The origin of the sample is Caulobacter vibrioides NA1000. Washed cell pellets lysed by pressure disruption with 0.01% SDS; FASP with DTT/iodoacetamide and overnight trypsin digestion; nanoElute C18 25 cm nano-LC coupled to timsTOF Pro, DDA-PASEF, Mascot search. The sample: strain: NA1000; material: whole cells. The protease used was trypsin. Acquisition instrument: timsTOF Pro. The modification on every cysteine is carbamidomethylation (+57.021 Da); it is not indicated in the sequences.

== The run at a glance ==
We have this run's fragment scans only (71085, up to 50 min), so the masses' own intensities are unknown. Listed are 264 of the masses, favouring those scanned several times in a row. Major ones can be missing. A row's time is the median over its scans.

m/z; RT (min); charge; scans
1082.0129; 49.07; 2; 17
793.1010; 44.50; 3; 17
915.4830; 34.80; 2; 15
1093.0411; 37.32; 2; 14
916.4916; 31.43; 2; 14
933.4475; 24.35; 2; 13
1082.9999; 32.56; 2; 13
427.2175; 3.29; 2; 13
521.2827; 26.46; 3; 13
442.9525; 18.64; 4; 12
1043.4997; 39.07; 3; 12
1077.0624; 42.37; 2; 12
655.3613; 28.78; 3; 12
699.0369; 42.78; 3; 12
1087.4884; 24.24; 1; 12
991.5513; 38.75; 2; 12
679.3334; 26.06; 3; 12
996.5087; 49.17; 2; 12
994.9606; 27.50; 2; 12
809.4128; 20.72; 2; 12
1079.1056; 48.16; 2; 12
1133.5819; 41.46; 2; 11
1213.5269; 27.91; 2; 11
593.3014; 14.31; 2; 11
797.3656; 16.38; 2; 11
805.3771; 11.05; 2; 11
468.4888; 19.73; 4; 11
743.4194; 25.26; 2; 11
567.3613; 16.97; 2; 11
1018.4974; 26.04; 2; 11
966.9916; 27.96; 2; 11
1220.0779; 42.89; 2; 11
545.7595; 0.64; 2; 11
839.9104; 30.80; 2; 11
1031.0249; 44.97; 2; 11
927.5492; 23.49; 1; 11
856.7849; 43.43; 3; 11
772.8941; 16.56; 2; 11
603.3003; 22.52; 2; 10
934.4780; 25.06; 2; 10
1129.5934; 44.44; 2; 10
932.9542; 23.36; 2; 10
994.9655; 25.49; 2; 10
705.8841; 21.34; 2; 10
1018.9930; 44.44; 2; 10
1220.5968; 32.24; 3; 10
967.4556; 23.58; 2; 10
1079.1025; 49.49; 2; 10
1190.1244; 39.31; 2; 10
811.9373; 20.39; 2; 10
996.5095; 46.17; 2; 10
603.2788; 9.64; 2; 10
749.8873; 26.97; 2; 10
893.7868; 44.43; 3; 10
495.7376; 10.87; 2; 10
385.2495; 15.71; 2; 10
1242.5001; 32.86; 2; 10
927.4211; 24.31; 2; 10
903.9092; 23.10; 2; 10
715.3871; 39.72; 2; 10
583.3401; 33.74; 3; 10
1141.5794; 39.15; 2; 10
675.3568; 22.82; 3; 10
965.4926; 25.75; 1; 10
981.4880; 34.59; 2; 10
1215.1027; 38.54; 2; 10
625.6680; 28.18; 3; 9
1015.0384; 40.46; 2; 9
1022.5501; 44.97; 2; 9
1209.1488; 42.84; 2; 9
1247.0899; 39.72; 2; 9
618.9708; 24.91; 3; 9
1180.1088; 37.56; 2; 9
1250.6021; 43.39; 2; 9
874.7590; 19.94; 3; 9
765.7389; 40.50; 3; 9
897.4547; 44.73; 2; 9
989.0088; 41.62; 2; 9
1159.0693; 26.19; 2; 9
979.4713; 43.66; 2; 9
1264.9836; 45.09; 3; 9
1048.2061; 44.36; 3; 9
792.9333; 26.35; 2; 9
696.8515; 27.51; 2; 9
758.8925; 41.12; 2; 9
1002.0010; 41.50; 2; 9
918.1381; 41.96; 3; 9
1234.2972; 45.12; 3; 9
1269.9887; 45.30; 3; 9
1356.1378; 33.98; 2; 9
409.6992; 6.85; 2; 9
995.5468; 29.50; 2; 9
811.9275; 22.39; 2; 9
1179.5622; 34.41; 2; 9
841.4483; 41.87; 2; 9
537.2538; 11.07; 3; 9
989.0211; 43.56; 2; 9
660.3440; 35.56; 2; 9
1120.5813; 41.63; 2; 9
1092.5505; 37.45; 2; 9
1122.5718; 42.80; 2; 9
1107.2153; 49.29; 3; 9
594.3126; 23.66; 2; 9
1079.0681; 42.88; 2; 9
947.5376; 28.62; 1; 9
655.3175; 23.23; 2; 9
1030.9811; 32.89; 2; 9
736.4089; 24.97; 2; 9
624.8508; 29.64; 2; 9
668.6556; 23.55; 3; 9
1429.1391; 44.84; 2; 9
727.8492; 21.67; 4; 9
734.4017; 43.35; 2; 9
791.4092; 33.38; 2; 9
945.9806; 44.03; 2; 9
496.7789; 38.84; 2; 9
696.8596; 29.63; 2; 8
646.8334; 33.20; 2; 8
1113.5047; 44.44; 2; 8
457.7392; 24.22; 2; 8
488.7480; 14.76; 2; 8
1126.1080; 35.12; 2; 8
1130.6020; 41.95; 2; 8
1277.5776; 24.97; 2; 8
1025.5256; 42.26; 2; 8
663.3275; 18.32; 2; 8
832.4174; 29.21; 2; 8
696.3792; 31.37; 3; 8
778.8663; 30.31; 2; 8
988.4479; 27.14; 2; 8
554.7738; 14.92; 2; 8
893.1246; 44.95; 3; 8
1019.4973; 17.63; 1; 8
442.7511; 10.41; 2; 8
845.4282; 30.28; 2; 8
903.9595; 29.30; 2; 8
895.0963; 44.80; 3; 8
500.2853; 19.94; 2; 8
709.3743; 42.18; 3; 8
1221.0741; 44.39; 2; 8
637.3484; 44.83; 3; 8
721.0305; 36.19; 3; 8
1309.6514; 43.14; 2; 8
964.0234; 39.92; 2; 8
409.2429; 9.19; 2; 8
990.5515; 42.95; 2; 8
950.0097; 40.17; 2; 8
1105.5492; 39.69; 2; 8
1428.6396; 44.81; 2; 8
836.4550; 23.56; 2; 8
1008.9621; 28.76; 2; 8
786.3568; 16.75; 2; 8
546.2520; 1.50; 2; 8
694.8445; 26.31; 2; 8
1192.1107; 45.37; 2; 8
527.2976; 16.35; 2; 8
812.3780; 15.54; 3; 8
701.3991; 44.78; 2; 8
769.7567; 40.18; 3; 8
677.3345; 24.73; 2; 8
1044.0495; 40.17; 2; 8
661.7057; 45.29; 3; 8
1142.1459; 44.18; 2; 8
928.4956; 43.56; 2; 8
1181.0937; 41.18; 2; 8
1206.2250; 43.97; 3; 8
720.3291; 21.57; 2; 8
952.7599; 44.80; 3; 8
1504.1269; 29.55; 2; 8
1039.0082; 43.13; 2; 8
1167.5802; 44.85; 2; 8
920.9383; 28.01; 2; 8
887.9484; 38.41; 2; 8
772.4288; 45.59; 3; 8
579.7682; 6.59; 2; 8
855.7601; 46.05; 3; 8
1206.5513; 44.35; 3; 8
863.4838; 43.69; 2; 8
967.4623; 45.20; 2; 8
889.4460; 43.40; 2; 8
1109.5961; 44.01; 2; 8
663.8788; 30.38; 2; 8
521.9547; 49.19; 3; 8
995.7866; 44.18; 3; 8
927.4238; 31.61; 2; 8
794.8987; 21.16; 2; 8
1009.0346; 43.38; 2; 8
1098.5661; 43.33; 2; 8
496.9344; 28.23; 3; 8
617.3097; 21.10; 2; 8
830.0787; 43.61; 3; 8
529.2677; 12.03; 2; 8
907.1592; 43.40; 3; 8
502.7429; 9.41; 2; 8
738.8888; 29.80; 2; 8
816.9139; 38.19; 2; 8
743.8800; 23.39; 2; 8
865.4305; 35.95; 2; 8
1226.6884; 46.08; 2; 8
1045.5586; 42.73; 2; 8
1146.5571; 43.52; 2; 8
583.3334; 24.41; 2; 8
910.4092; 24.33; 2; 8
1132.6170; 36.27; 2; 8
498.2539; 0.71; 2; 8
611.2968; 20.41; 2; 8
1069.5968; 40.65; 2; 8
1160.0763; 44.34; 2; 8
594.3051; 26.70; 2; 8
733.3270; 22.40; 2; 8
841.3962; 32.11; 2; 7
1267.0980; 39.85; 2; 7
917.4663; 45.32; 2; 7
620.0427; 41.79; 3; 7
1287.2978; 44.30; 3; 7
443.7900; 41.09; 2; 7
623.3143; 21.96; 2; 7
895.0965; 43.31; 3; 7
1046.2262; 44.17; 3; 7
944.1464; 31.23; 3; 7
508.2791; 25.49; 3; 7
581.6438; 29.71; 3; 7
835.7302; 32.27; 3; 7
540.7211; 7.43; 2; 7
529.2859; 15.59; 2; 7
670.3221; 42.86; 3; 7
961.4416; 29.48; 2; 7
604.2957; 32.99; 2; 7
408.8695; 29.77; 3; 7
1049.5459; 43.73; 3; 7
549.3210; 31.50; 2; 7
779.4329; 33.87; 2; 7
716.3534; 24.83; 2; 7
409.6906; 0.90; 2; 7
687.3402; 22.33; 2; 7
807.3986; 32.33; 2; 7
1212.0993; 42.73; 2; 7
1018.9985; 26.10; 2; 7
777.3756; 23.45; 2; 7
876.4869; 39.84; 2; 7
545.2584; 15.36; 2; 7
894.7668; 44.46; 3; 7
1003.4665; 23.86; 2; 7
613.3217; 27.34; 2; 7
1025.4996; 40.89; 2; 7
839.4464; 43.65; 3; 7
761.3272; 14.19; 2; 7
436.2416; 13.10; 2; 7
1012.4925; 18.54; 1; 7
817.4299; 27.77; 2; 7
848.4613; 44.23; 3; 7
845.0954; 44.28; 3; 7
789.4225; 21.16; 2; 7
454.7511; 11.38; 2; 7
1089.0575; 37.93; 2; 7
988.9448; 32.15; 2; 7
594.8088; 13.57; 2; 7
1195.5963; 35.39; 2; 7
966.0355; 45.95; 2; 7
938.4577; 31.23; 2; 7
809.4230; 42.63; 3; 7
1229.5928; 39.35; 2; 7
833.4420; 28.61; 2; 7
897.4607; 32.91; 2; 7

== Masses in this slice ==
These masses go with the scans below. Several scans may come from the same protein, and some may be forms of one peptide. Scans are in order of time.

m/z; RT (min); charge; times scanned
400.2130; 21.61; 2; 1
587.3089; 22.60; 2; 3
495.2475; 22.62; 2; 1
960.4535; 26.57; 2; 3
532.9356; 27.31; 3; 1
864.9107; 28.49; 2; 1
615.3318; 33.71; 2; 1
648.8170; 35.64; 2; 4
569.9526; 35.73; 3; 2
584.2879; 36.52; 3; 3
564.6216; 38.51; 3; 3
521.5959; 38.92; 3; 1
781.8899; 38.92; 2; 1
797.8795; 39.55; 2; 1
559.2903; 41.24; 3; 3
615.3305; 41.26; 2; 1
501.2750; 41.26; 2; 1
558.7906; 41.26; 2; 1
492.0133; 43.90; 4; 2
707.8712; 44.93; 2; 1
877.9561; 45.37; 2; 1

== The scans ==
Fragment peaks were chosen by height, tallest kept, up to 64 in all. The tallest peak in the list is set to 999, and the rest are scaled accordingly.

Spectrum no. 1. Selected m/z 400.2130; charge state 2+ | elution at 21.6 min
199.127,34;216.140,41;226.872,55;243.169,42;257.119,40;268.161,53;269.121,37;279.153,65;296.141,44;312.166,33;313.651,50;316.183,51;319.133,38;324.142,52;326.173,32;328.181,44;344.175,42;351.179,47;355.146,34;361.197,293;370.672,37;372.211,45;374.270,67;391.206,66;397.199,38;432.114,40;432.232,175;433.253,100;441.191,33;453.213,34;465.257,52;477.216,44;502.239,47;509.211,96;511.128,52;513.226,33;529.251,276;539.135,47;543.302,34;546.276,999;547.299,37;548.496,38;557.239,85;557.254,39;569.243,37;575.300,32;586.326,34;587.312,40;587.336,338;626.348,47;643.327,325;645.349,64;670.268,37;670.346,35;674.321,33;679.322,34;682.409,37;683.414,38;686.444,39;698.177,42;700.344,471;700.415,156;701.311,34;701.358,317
What it could be:
  VGPNAWR (confidence 0.99)
Fragment assignments:
y2: 361.197
y3: 432.232
y4: 546.276
y5: 643.327
y6: 700.344
y2-NH3: 344.175
y4-NH3: 529.251
y5-NH3^2: 313.651
precursor-H2O^2: 391.206
int. GPN: 269.121

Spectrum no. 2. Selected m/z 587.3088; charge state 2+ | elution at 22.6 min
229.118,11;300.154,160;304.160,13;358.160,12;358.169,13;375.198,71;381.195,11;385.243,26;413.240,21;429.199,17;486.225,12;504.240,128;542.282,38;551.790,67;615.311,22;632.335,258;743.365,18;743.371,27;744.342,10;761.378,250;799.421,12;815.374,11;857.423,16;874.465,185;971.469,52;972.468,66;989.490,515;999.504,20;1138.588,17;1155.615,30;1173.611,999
What it could be:
  AIDLEKEAER (confidence 0.99)
Fragment assignments:
y2: 304.160
y3: 375.198
y4: 504.240
y5: 632.335
y6: 761.378
y6^2: 381.195
y7: 874.465
y8: 989.490
y9^2: 551.790
b3: 300.154
b4: 413.240
b5: 542.282
b7: 799.421
b9: 999.504
y3-NH3: 358.169
y4-H2O: 486.225
y5-NH3: 615.311
y6-H2O: 743.371
y6-NH3: 744.342
y8-H2O: 971.469
y8-NH3: 972.468
a4: 385.243
precursor: 1173.611
int. ID: 229.118
int. DLE: 358.160

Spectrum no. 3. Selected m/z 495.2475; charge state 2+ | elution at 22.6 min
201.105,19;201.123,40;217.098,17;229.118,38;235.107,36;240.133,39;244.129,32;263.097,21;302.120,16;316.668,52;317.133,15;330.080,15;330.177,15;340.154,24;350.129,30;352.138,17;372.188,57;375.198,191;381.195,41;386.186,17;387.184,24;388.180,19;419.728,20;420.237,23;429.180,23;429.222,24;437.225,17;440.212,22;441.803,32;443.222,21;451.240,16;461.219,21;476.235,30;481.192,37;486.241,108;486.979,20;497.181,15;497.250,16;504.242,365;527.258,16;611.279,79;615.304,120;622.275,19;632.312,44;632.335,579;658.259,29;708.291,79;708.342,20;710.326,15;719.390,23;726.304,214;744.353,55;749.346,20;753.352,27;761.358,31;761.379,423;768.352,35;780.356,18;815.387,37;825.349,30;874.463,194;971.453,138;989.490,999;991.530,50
Against scan 2, this peptide measures about 184.12 Da lighter. Shared peaks include scan 2's y3, y4, y5, y6, y6^2 and y7. Shifted by that mass: scan 2's b4 to 229.118 (b2 here), b7 to 615.304 (b5 here), b9 to 815.387 (b7 here).
What it could be:
  DLEKEAER (confidence 0.99)
Fragment assignments:
y3: 375.198
y4: 504.242
y5: 632.335
y5^2: 316.668
y6: 761.379
y6^2: 381.195
y7: 874.463
b2: 229.118
b5: 615.304
b7: 815.387
y6-NH3: 744.353
y6-H2O^2: 372.188
y7-NH3^2: 429.222
b3-H2O: 340.154
a2: 201.123
precursor-H2O^2: 486.241
precursor: 989.490

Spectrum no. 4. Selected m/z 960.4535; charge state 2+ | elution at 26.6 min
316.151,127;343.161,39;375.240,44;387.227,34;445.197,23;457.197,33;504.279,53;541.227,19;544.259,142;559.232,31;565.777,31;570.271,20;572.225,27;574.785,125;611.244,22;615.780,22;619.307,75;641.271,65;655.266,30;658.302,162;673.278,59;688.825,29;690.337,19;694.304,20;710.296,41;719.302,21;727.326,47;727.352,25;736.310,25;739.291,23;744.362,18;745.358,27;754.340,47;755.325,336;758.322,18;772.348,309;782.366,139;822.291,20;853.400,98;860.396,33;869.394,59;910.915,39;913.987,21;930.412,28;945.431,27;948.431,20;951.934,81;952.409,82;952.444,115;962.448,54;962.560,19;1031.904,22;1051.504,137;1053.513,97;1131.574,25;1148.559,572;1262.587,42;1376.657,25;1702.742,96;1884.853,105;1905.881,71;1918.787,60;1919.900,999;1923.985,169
What it could be:
  VTDVENNPPTAYDETVR (confidence 0.99)
Fragment assignments:
y3: 375.240
y4: 504.279
y5: 619.307
y6: 782.366
y7: 853.400
y9: 1051.504
y10: 1148.559
y10^2: 574.785
y11: 1262.587
y12: 1376.657
y12^2: 688.825
y15^2: 860.396
y16^2: 910.915
b3: 316.151
b5: 544.259
b6: 658.302
b7: 772.348
b8: 869.394
y10-H2O^2: 565.777
y15-NH3: 1702.742
b6-NH3: 641.271
b7-H2O: 754.340
b7-NH3: 755.325
b9-H2O: 948.431
precursor-NH3^2: 951.934
precursor: 1919.900
int. VEN: 343.161
precursor-NH3^2 isotope: 952.444

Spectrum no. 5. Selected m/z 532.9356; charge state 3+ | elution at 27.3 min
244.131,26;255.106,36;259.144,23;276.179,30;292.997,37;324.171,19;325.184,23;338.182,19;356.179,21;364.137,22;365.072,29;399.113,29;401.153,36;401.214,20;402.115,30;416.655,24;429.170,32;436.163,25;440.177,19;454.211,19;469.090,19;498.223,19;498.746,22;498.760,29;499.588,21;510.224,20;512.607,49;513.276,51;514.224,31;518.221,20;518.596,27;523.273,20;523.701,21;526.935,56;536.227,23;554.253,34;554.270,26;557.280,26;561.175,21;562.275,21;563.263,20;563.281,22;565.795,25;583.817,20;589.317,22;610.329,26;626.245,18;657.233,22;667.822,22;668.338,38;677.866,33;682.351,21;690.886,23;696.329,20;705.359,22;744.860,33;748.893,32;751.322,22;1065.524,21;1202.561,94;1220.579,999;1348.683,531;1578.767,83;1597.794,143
What it could be:
  TFKPERDGLFCAR (confidence 0.90)
Fragment assignments:
y9^2: 562.275
y10: 1220.579
y11: 1348.683
y4-NH3: 536.227
y10-H2O: 1202.561
b11-NH3^2: 667.822
precursor-H2O^3: 526.935
int. PERDGL: 668.338

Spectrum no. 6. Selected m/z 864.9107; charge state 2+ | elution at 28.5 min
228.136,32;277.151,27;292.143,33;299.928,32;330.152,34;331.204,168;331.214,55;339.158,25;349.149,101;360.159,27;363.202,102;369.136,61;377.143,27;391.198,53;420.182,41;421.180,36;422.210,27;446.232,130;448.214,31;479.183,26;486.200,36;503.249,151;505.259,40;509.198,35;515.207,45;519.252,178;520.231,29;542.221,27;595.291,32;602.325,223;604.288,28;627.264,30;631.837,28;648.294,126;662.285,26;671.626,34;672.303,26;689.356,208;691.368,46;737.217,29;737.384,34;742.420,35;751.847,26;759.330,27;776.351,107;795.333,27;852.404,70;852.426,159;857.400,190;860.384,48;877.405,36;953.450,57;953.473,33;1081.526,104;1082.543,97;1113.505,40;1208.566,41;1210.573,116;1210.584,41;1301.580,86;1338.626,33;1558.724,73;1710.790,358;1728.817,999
What it could be:
  AVGYQEQTYSVGDVGR (confidence 0.99)
Fragment assignments:
y3: 331.214
y4: 446.232
y5: 503.249
y6: 602.325
y7: 689.356
y8: 852.426
y9: 953.473
y10: 1081.526
y11: 1210.573
y12: 1338.626
y14: 1558.724
b3: 228.136
b4: 391.198
b5: 519.252
b6: 648.294
b7: 776.351
b8: 877.405
b7-NH3: 759.330
b8-NH3: 860.384
b11-H2O: 1208.566
a4: 363.202
precursor: 1728.817
int. GYQ: 349.149

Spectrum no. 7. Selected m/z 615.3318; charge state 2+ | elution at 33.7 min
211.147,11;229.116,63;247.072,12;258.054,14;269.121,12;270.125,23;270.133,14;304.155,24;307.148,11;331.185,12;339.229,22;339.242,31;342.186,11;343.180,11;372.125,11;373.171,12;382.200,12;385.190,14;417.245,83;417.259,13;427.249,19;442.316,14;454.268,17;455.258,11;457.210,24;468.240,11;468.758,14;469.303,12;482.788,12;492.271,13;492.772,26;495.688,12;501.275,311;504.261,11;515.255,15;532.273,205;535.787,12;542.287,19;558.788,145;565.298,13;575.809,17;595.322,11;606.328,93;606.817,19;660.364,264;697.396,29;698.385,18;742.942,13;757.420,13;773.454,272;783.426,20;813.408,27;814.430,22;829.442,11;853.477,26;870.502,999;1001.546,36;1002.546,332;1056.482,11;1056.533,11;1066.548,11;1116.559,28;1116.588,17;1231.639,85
What it could be:
  LDMPLKDIER (confidence 0.99)
Fragment assignments:
y3: 417.245
y4: 532.273
y5: 660.364
y6: 773.454
y7: 870.502
y8: 1001.546
y8^2: 501.275
y9: 1116.559
y9^2: 558.788
b2: 229.116
b4: 457.210
b6: 698.385
b7: 813.408
y4-NH3: 515.255
y7-NH3: 853.477
y7-NH3^2: 427.249
y8-H2O^2: 492.271
y8-NH3^2: 492.772
precursor-H2O^2: 606.328
precursor-NH3^2: 606.817
int. DM: 247.072
int. MPL: 342.186
int. PLKD: 454.268

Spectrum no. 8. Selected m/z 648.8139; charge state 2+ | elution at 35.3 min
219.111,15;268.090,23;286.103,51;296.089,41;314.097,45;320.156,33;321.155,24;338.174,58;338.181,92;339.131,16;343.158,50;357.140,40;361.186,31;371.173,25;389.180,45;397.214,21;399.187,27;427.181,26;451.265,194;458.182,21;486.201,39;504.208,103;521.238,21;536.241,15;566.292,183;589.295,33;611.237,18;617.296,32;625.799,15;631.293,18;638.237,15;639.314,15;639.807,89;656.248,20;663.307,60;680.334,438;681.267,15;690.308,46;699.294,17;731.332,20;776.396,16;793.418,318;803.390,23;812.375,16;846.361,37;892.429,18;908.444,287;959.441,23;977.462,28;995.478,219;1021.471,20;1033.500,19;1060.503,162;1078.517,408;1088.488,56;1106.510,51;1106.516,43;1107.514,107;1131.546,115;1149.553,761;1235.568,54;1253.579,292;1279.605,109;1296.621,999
What it could be:
  FAT[-18.0106]SDLNDLYR (confidence 0.85)
Fragment assignments:
y2: 338.181
y3: 451.265
y4: 566.292
y5: 680.334
y6: 793.418
y6^2: 397.214
y7: 908.444
y8: 995.478
y9: 1078.517
y10: 1149.553
b2: 219.111
b4: 389.180
b5: 504.208
b6: 617.296
b7: 731.332
b8: 846.361
b9: 959.441
y2-NH3: 321.155
y5-NH3: 663.307
y6-NH3: 776.396
y8-H2O: 977.462
y9-H2O: 1060.503
y10-H2O: 1131.546
b4-H2O: 371.173
b5-H2O: 486.201
a4: 361.186
a6: 589.295
precursor-H2O^2: 639.807
precursor: 1296.621
int. T[-18.0106]SD-H2O: 268.090
int. T[-18.0106]SD: 286.103
int. DLN: 343.158
int. AT[-18.0106]SD: 357.140
int. T[-18.0106]SDL: 399.187

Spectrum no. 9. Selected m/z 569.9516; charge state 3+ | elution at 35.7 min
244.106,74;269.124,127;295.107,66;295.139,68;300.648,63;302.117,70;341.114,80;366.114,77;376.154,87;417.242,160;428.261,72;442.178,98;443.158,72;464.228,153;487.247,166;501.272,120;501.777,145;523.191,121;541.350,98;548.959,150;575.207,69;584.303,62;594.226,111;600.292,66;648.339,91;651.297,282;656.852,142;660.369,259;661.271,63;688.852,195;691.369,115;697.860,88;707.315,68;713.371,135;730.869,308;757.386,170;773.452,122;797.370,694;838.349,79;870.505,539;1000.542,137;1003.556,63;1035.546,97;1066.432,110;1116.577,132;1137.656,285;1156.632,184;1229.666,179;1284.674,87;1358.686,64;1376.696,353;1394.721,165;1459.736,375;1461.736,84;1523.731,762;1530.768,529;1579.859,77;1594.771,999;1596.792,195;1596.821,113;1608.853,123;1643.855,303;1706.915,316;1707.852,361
Compared with scan 7, the neutral mass is about 478.18 Da heavier. Shared peaks include scan 7's y3, y5, y6, y7, y8^2 and y9. Moved by the same mass: scan 7's b2 to 707.315 (b6 here).
What it could be:
  IAM[+15.9949]M[+15.9949]LDMPLKDIER (confidence 0.99)
Fragment assignments:
y3: 417.242
y5: 660.369
y6: 773.452
y7: 870.505
y8^2: 501.272
y9: 1116.577
y10: 1229.666
y11: 1376.696
y11^2: 688.852
y12: 1523.731
y13: 1594.771
b6: 707.315
b7: 838.349
y11-H2O: 1358.686
y11-CH4SO^2: 656.852
y12-CH4SO: 1459.736
y13-CH4SO: 1530.768
precursor: 1707.852
int. AM[+15.9949]M[+15.9949]: 366.114
int. M[+15.9949]LD: 376.154
int. M[+15.9949]M[+15.9949]LD: 523.191
y8^2 isotope: 501.777

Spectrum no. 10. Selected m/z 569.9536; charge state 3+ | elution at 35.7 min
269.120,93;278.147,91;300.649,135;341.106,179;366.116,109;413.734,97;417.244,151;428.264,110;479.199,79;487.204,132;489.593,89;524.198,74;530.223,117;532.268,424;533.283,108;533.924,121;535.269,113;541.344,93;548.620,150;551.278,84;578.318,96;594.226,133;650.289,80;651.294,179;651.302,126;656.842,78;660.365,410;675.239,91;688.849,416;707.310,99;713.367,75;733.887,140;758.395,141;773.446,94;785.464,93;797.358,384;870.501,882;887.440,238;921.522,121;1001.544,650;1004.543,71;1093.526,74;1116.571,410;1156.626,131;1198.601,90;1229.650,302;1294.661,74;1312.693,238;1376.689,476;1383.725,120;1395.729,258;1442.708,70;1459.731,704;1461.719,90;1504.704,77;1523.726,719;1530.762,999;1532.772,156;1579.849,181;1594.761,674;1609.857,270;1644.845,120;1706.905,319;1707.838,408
The same precursor as scan 9 and at about the same time. Recurring here: that scan's y6, y7, y9, y10, y11, y11^2, y12 and y13.
What it could be:
  IAM[+15.9949]M[+15.9949]LDMPLKDIER (confidence 0.99)
Fragment assignments:
y3: 417.244
y4: 532.268
y5: 660.365
y6: 773.446
y7: 870.501
y8: 1001.544
y9: 1116.571
y10: 1229.650
y11: 1376.689
y11^2: 688.849
y12: 1523.726
y13: 1594.761
b4: 479.199
b6: 707.310
y11-CH4SO: 1312.693
y12-CH4SO: 1459.731
y13-CH4SO: 1530.762
precursor-CH4SO^3: 548.620
precursor: 1707.838
int. AM[+15.9949]M[+15.9949]: 366.116

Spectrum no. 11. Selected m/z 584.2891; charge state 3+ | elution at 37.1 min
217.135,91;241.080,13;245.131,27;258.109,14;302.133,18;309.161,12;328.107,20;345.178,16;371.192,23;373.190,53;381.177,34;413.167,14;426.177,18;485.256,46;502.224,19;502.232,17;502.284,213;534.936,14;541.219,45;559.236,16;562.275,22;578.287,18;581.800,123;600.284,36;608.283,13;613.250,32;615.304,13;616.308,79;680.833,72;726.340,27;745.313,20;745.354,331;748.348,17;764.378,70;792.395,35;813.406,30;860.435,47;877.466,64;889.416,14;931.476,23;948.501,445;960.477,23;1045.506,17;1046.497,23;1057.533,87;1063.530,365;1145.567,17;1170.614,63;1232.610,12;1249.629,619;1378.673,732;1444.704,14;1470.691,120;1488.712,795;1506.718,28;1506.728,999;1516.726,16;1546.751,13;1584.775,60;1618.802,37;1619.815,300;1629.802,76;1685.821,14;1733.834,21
What it could be:
  MLQESVDALFDNGRR (confidence 0.99)
Fragment assignments:
y4: 502.284
y5^2: 309.161
y6: 764.378
y7: 877.466
y8: 948.501
y9: 1063.530
y10^2: 581.800
y11: 1249.629
y12: 1378.673
y13: 1506.728
y14: 1619.815
b2: 245.131
b3: 373.190
b4: 502.232
y4-NH3: 485.256
y5-NH3: 600.284
y7-NH3: 860.435
y8-NH3: 931.476
y9-NH3: 1046.497
y10-NH3: 1145.567
y11-NH3: 1232.610
y11-H2O^2: 616.308
y12-H2O^2: 680.833
y13-H2O: 1488.712
y13-NH3^2: 745.354
a2: 217.135
precursor-H2O^3: 578.287
int. QE: 258.109
int. SVD: 302.133
int. LQE: 371.192

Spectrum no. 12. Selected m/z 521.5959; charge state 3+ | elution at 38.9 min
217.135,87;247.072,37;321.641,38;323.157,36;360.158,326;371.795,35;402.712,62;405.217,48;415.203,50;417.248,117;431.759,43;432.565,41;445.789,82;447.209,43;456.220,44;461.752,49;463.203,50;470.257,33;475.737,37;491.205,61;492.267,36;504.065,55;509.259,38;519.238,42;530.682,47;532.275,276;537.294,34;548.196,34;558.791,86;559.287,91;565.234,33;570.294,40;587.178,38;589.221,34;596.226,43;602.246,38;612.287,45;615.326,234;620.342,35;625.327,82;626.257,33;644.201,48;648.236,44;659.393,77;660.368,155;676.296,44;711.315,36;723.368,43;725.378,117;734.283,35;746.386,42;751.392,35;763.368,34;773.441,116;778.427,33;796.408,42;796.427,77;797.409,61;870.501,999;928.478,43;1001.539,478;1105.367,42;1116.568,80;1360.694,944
Against scan 7, this peptide measures about 333.12 Da heavier. The peaks in common include scan 7's y3, y4, y5, y6, y7, y8, y9 and y9^2.
What it could be:
  AMMLDMPLKDIER (confidence 0.99)
Fragment assignments:
y3: 417.248
y4: 532.275
y5: 660.368
y6: 773.441
y7: 870.501
y8: 1001.539
y9: 1116.568
y9^2: 558.791
y10^2: 615.326
y11: 1360.694
y12^2: 746.386
b4: 447.209
y8-H2O^2: 492.267
int. MLD: 360.158
y9^2 isotope: 559.287

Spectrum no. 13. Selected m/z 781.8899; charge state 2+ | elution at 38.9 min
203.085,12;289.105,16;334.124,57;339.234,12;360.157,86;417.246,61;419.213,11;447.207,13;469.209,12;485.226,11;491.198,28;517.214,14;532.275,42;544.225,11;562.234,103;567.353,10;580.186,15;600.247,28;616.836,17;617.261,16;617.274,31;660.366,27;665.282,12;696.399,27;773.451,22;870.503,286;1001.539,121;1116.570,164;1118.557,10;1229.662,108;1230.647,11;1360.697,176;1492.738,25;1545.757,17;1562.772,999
Same neutral mass as scan 12, at another charge and at about the same time. Shared peaks include that scan's y3, y4, y5, y6, y7, y8, y9 and y11.
What it could be:
  AMMLDMPLKDIER (confidence 0.99)
Fragment assignments:
y3: 417.246
y4: 532.275
y5: 660.366
y6: 773.451
y7: 870.503
y8: 1001.539
y9: 1116.570
y10: 1229.662
y11: 1360.697
b2: 203.085
b3: 334.124
b4: 447.207
b5: 562.234
b5-H2O: 544.225
a4: 419.213
precursor: 1562.772
int. MLD: 360.157
int. MMLD: 491.198
int. PLKDI: 567.353

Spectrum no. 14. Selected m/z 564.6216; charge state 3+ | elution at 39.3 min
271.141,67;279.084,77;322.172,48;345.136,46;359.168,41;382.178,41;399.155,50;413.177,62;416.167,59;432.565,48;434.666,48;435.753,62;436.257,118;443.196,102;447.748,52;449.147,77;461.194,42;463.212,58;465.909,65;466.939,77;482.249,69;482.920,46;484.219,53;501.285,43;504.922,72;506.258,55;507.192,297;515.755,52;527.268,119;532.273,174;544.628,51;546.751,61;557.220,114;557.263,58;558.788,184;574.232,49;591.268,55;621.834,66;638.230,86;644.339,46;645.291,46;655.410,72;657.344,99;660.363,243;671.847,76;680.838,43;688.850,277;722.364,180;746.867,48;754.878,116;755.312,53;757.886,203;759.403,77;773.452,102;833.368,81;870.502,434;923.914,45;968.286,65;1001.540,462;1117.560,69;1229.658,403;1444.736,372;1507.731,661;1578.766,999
Against scan 9, the neutral mass is about 15.99 Da lighter. The peaks in common include that scan's y5, y6, y7, y10 and y11^2. Shifted by that mass: scan 9's y12 to 1507.731, y13 to 1578.766.
What it could be:
  IAMM[+15.9949]LDMPLKDIER (confidence 0.98)
Fragment assignments:
y4: 532.273
y5: 660.363
y6: 773.452
y7: 870.502
y7^2: 435.753
y8: 1001.540
y9^2: 558.788
y10: 1229.658
y11^2: 688.850
y12: 1507.731
y13: 1578.766
y5-NH3^2: 322.172
int. MM[+15.9949]: 279.084
int. MM[+15.9949]LD: 507.192

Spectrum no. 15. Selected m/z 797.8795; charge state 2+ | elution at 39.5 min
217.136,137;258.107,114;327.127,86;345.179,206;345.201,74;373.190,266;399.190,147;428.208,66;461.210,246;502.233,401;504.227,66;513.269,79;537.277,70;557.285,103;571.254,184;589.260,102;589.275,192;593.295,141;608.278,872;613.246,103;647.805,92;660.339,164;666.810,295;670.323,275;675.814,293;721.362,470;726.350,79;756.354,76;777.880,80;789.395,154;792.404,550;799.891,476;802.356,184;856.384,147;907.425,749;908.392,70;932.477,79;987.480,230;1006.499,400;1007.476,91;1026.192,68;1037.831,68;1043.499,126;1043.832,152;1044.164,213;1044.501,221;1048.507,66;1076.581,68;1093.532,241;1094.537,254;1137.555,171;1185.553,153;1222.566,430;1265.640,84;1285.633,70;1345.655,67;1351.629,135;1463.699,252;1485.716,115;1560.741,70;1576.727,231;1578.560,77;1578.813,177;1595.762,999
Against scan 11, this peptide measures about 156.10 Da lighter. Shared peaks include that scan's b3 and b4. Shifted by that mass: scan 11's y6 to 608.278 (y5 here), y7 to 721.362 (y6 here), y8 to 792.404 (y7 here), y9 to 907.425 (y8 here), y11 to 1093.532 (y10 here).
What it could be:
  MLQESVDALFDNGR (confidence 0.99)
Fragment assignments:
y4: 461.210
y5: 608.278
y6: 721.362
y7: 792.404
y8: 907.425
y9: 1006.499
y10: 1093.532
y11: 1222.566
y12^2: 675.814
y13: 1463.699
b3: 373.190
b4: 502.233
b5: 589.260
b9: 987.480
y12-H2O^2: 666.810
b5-H2O: 571.254
b6-H2O: 670.323
b8-H2O: 856.384
a2: 217.136
int. QE: 258.107
y10 isotope: 1094.537

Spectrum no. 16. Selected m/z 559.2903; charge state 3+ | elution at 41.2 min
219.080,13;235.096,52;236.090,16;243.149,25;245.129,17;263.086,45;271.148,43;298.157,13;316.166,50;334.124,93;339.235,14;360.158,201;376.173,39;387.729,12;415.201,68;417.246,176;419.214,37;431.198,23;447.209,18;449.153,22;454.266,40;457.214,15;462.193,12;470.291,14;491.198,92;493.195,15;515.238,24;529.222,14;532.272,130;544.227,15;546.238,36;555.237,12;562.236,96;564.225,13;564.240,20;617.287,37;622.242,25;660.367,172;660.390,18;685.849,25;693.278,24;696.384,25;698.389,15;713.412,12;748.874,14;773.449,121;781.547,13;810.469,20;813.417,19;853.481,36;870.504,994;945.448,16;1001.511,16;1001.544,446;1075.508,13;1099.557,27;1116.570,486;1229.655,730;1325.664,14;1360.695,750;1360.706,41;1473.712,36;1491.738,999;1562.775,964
Compared with scan 14, this peptide measures about 15.99 Da lighter. Recurring here: scan 14's y4, y5, y6, y7, y8 and y10. Moved by the same mass: scan 14's y12 to 1491.738, y13 to 1562.775.
What it could be:
  IAMMLDMPLKDIER (confidence 0.99)
Fragment assignments:
y3: 417.246
y4: 532.272
y5: 660.367
y6: 773.449
y7: 870.504
y8: 1001.544
y9: 1116.570
y10: 1229.655
y11: 1360.695
y12: 1491.738
y13: 1562.775
b3: 316.166
b4: 447.209
y7-NH3: 853.481
y12-H2O: 1473.712
b3-H2O: 298.157
a4: 419.214
int. MM: 263.086
int. AMM: 334.124
int. MLD: 360.158
int. MML: 376.173
int. PLKD: 454.266
int. LDMP: 457.214
int. MMLD: 491.198

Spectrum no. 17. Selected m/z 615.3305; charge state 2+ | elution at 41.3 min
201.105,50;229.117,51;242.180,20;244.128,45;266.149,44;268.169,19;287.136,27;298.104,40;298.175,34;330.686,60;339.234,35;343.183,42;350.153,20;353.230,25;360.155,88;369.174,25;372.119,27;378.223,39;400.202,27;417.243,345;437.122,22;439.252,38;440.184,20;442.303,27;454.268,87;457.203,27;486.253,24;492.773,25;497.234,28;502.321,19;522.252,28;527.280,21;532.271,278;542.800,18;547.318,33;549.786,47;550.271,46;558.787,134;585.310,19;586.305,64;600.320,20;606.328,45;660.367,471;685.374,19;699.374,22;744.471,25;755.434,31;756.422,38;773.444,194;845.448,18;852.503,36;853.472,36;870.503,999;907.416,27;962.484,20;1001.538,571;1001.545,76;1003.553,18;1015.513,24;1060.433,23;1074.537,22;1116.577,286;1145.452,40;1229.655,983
Same precursor as scan 7, but 8 min later. Shared peaks include that scan's y3, y4, y5, y6, y7, y8, y9 and y9^2.
What it could be:
  LDMPLKDIER (confidence 0.99)
Fragment assignments:
y3: 417.243
y4: 532.271
y5: 660.367
y5^2: 330.686
y6: 773.444
y7: 870.503
y8: 1001.545
y9: 1116.577
y9^2: 558.787
b2: 229.117
b3: 360.155
b4: 457.203
y2-NH3: 287.136
y6-H2O: 755.434
y6-NH3: 756.422
y6-H2O^2: 378.223
y7-H2O: 852.503
y7-NH3: 853.472
y9-H2O^2: 549.786
y9-NH3^2: 550.271
precursor-H2O^2: 606.328
precursor: 1229.655
int. KD: 244.128
int. KDIE: 486.253

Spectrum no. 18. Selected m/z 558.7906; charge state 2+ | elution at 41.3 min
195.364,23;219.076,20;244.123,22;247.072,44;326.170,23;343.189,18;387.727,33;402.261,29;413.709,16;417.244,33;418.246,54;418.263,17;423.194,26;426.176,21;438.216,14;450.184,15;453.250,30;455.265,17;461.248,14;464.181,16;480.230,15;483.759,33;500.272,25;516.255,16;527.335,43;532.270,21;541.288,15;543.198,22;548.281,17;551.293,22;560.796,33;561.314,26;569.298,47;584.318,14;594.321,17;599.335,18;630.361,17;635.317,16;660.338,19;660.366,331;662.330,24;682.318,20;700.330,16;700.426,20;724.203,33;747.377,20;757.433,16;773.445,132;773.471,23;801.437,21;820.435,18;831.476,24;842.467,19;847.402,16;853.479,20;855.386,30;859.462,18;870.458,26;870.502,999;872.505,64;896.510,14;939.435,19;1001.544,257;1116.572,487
Compared with scan 17, this peptide measures about 113.08 Da lighter. The peaks in common include that scan's y3, y4, y5, y6, y7 and y8. Moved by the same mass: scan 17's b3 to 247.072 (b2 here).
What it could be:
  DMPLKDIER (confidence 0.99)
Fragment assignments:
y3: 417.244
y4: 532.270
y5: 660.366
y6: 773.445
y7: 870.502
y8: 1001.544
b2: 247.072
b6: 700.330
y7-NH3: 853.479
b6-H2O: 682.318
a2: 219.076
precursor: 1116.572

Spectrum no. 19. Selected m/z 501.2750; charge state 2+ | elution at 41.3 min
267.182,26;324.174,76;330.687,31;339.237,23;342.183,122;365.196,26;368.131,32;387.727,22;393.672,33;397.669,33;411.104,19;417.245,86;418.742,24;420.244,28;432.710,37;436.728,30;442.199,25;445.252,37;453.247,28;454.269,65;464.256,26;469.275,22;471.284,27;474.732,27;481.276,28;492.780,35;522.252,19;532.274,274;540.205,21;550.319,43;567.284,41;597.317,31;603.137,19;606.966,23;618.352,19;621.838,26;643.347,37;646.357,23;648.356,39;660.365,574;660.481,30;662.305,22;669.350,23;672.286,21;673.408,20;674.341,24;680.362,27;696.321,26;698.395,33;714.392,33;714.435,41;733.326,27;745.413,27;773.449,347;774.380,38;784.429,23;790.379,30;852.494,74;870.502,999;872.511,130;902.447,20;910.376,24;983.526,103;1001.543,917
Relative to scan 18, the neutral mass is about 115.03 Da lighter. The peaks in common include that scan's y3, y4, y5, y6 and y7.
What it could be:
  MPLKDIER (confidence 0.99)
Fragment assignments:
y3: 417.245
y4: 532.274
y5: 660.365
y5^2: 330.687
y6: 773.449
y7: 870.502
b3: 342.183
b6: 698.395
y7-H2O: 852.494
b3-H2O: 324.174
precursor: 1001.543
int. PLK: 339.237

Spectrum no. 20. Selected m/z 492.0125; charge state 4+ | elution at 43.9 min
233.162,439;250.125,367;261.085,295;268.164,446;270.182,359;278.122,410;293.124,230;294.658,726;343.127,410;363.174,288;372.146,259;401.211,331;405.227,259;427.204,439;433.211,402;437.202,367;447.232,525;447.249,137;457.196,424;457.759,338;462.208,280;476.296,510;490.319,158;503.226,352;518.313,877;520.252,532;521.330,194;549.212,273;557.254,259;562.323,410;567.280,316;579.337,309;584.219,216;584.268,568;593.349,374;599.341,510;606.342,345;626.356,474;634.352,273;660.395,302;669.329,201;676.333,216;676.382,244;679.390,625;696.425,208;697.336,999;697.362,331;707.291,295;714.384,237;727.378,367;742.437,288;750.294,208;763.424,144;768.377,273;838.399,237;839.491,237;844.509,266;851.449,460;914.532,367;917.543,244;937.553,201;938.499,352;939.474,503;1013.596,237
What it could be:
  M[+15.9949]GHIELASPVAHIWFLK (confidence 0.90)
Fragment assignments:
y4: 593.349
y7: 914.532
y7^2: 457.759
y8: 1013.596
y10^2: 599.341
b6: 697.336
b7: 768.377
y11-NH3^2: 626.356
b4-H2O: 437.202
b5-CH4SO: 520.252

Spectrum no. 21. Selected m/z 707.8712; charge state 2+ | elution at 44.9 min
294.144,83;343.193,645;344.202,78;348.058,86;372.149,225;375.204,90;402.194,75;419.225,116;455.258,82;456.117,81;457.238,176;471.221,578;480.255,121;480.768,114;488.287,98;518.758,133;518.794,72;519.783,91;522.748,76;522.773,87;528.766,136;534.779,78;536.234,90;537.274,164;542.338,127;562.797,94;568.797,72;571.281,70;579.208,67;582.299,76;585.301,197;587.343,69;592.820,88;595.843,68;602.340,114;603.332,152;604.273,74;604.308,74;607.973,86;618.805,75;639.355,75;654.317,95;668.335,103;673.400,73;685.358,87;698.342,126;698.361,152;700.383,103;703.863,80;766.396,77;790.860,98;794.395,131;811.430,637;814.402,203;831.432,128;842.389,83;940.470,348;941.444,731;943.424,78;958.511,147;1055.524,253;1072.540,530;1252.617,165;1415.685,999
What it could be:
  NQEVLNIFNPVQ (confidence 0.99)
Fragment assignments:
y3: 343.193
y4: 457.238
y5: 604.308
y7: 831.432
b3: 372.149
b4: 471.221
b6: 698.342
b7: 811.430
b8: 958.511
b9: 1072.540
y7-NH3: 814.402
b7-NH3: 794.395
b9-NH3: 1055.524
int. NIF: 375.204
int. LNIF: 488.287

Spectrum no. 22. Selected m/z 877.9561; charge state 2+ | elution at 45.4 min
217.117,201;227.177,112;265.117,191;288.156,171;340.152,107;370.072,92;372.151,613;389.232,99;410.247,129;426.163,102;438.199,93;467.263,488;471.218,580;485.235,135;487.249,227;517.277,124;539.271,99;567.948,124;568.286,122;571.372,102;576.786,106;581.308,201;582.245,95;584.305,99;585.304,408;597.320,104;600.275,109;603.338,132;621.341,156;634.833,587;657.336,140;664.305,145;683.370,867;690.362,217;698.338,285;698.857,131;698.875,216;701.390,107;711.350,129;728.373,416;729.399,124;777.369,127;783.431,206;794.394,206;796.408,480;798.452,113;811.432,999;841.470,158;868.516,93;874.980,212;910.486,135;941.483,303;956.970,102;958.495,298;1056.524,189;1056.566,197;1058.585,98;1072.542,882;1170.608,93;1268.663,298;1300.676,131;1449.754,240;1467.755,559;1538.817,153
Relative to scan 21, the neutral mass is about 340.17 Da heavier. The peaks in common include scan 21's b3, b4, b6, b7, b8 and b9. Shifted by that mass: that scan's y3 to 683.370 (y7 here).
What it could be:
  NQEVLNIFNPVQAAPT (confidence 0.99)
Fragment assignments:
y2: 217.117
y3: 288.156
y5: 487.249
y7: 683.370
b3: 372.151
b4: 471.218
b5: 584.305
b6: 698.338
b7: 811.432
b8: 958.495
b9: 1072.542
b11: 1268.663
b13: 1467.755
b7-NH3: 794.394
b8-NH3: 941.483
b13-H2O: 1449.754
a7: 783.431
int. PVQAA: 467.263

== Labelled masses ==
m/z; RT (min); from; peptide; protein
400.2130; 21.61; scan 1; VGPNAWR; Lipoprotein (A0A0H3CCJ3)
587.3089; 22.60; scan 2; AIDLEKEAER; rpoC
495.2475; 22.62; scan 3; DLEKEAER; rpoC
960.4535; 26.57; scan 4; VTDVENNPPTAYDETVR; Lipoprotein (A0A0H3CCJ3)
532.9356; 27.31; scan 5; TFKPERDGLFCAR; rpoC
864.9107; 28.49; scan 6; AVGYQEQTYSVGDVGR; Lipoprotein (A0A0H3CCJ3)
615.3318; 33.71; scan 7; LDMPLKDIER; rpoC
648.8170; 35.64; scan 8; FAT[-18.0106]SDLNDLYR; rpoC
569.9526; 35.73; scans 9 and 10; IAM[+15.9949]M[+15.9949]LDMPLKDIER; rpoC
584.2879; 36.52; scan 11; MLQESVDALFDNGRR; rpoC
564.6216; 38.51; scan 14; IAMM[+15.9949]LDMPLKDIER; rpoC
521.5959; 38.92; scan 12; AMMLDMPLKDIER; rpoC
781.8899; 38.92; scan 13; AMMLDMPLKDIER; rpoC
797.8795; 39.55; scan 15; MLQESVDALFDNGR; rpoC
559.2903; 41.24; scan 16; IAMMLDMPLKDIER; rpoC
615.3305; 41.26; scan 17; LDMPLKDIER; rpoC
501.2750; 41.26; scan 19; MPLKDIER; rpoC
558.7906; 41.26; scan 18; DMPLKDIER; rpoC
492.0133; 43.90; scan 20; M[+15.9949]GHIELASPVAHIWFLK; rpoC
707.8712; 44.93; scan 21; NQEVLNIFNPVQ; rpoC
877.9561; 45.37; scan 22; NQEVLNIFNPVQAAPT; rpoC

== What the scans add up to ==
- Scans 1, 4 and 6: 3 peptides of Lipoprotein (CCNA_03167, A0A0H3CCJ3). These scans cover residues 167-182, 243-249 and 260-276 of its 284 residues.
- Scans 2, 3, 5, 7, 8, 9, 10, 11, 12, 13, 14, 15, 16, 17, 18, 19, 20, 21 and 22: 14 peptides of DNA-directed RNA polymerase subunit beta' (rpoC, Q9AAU1). These scans cover residues 2-17, 49-61, 103-119, 125-138, 193-202, 262-272 and 300-314 of its 1396 residues.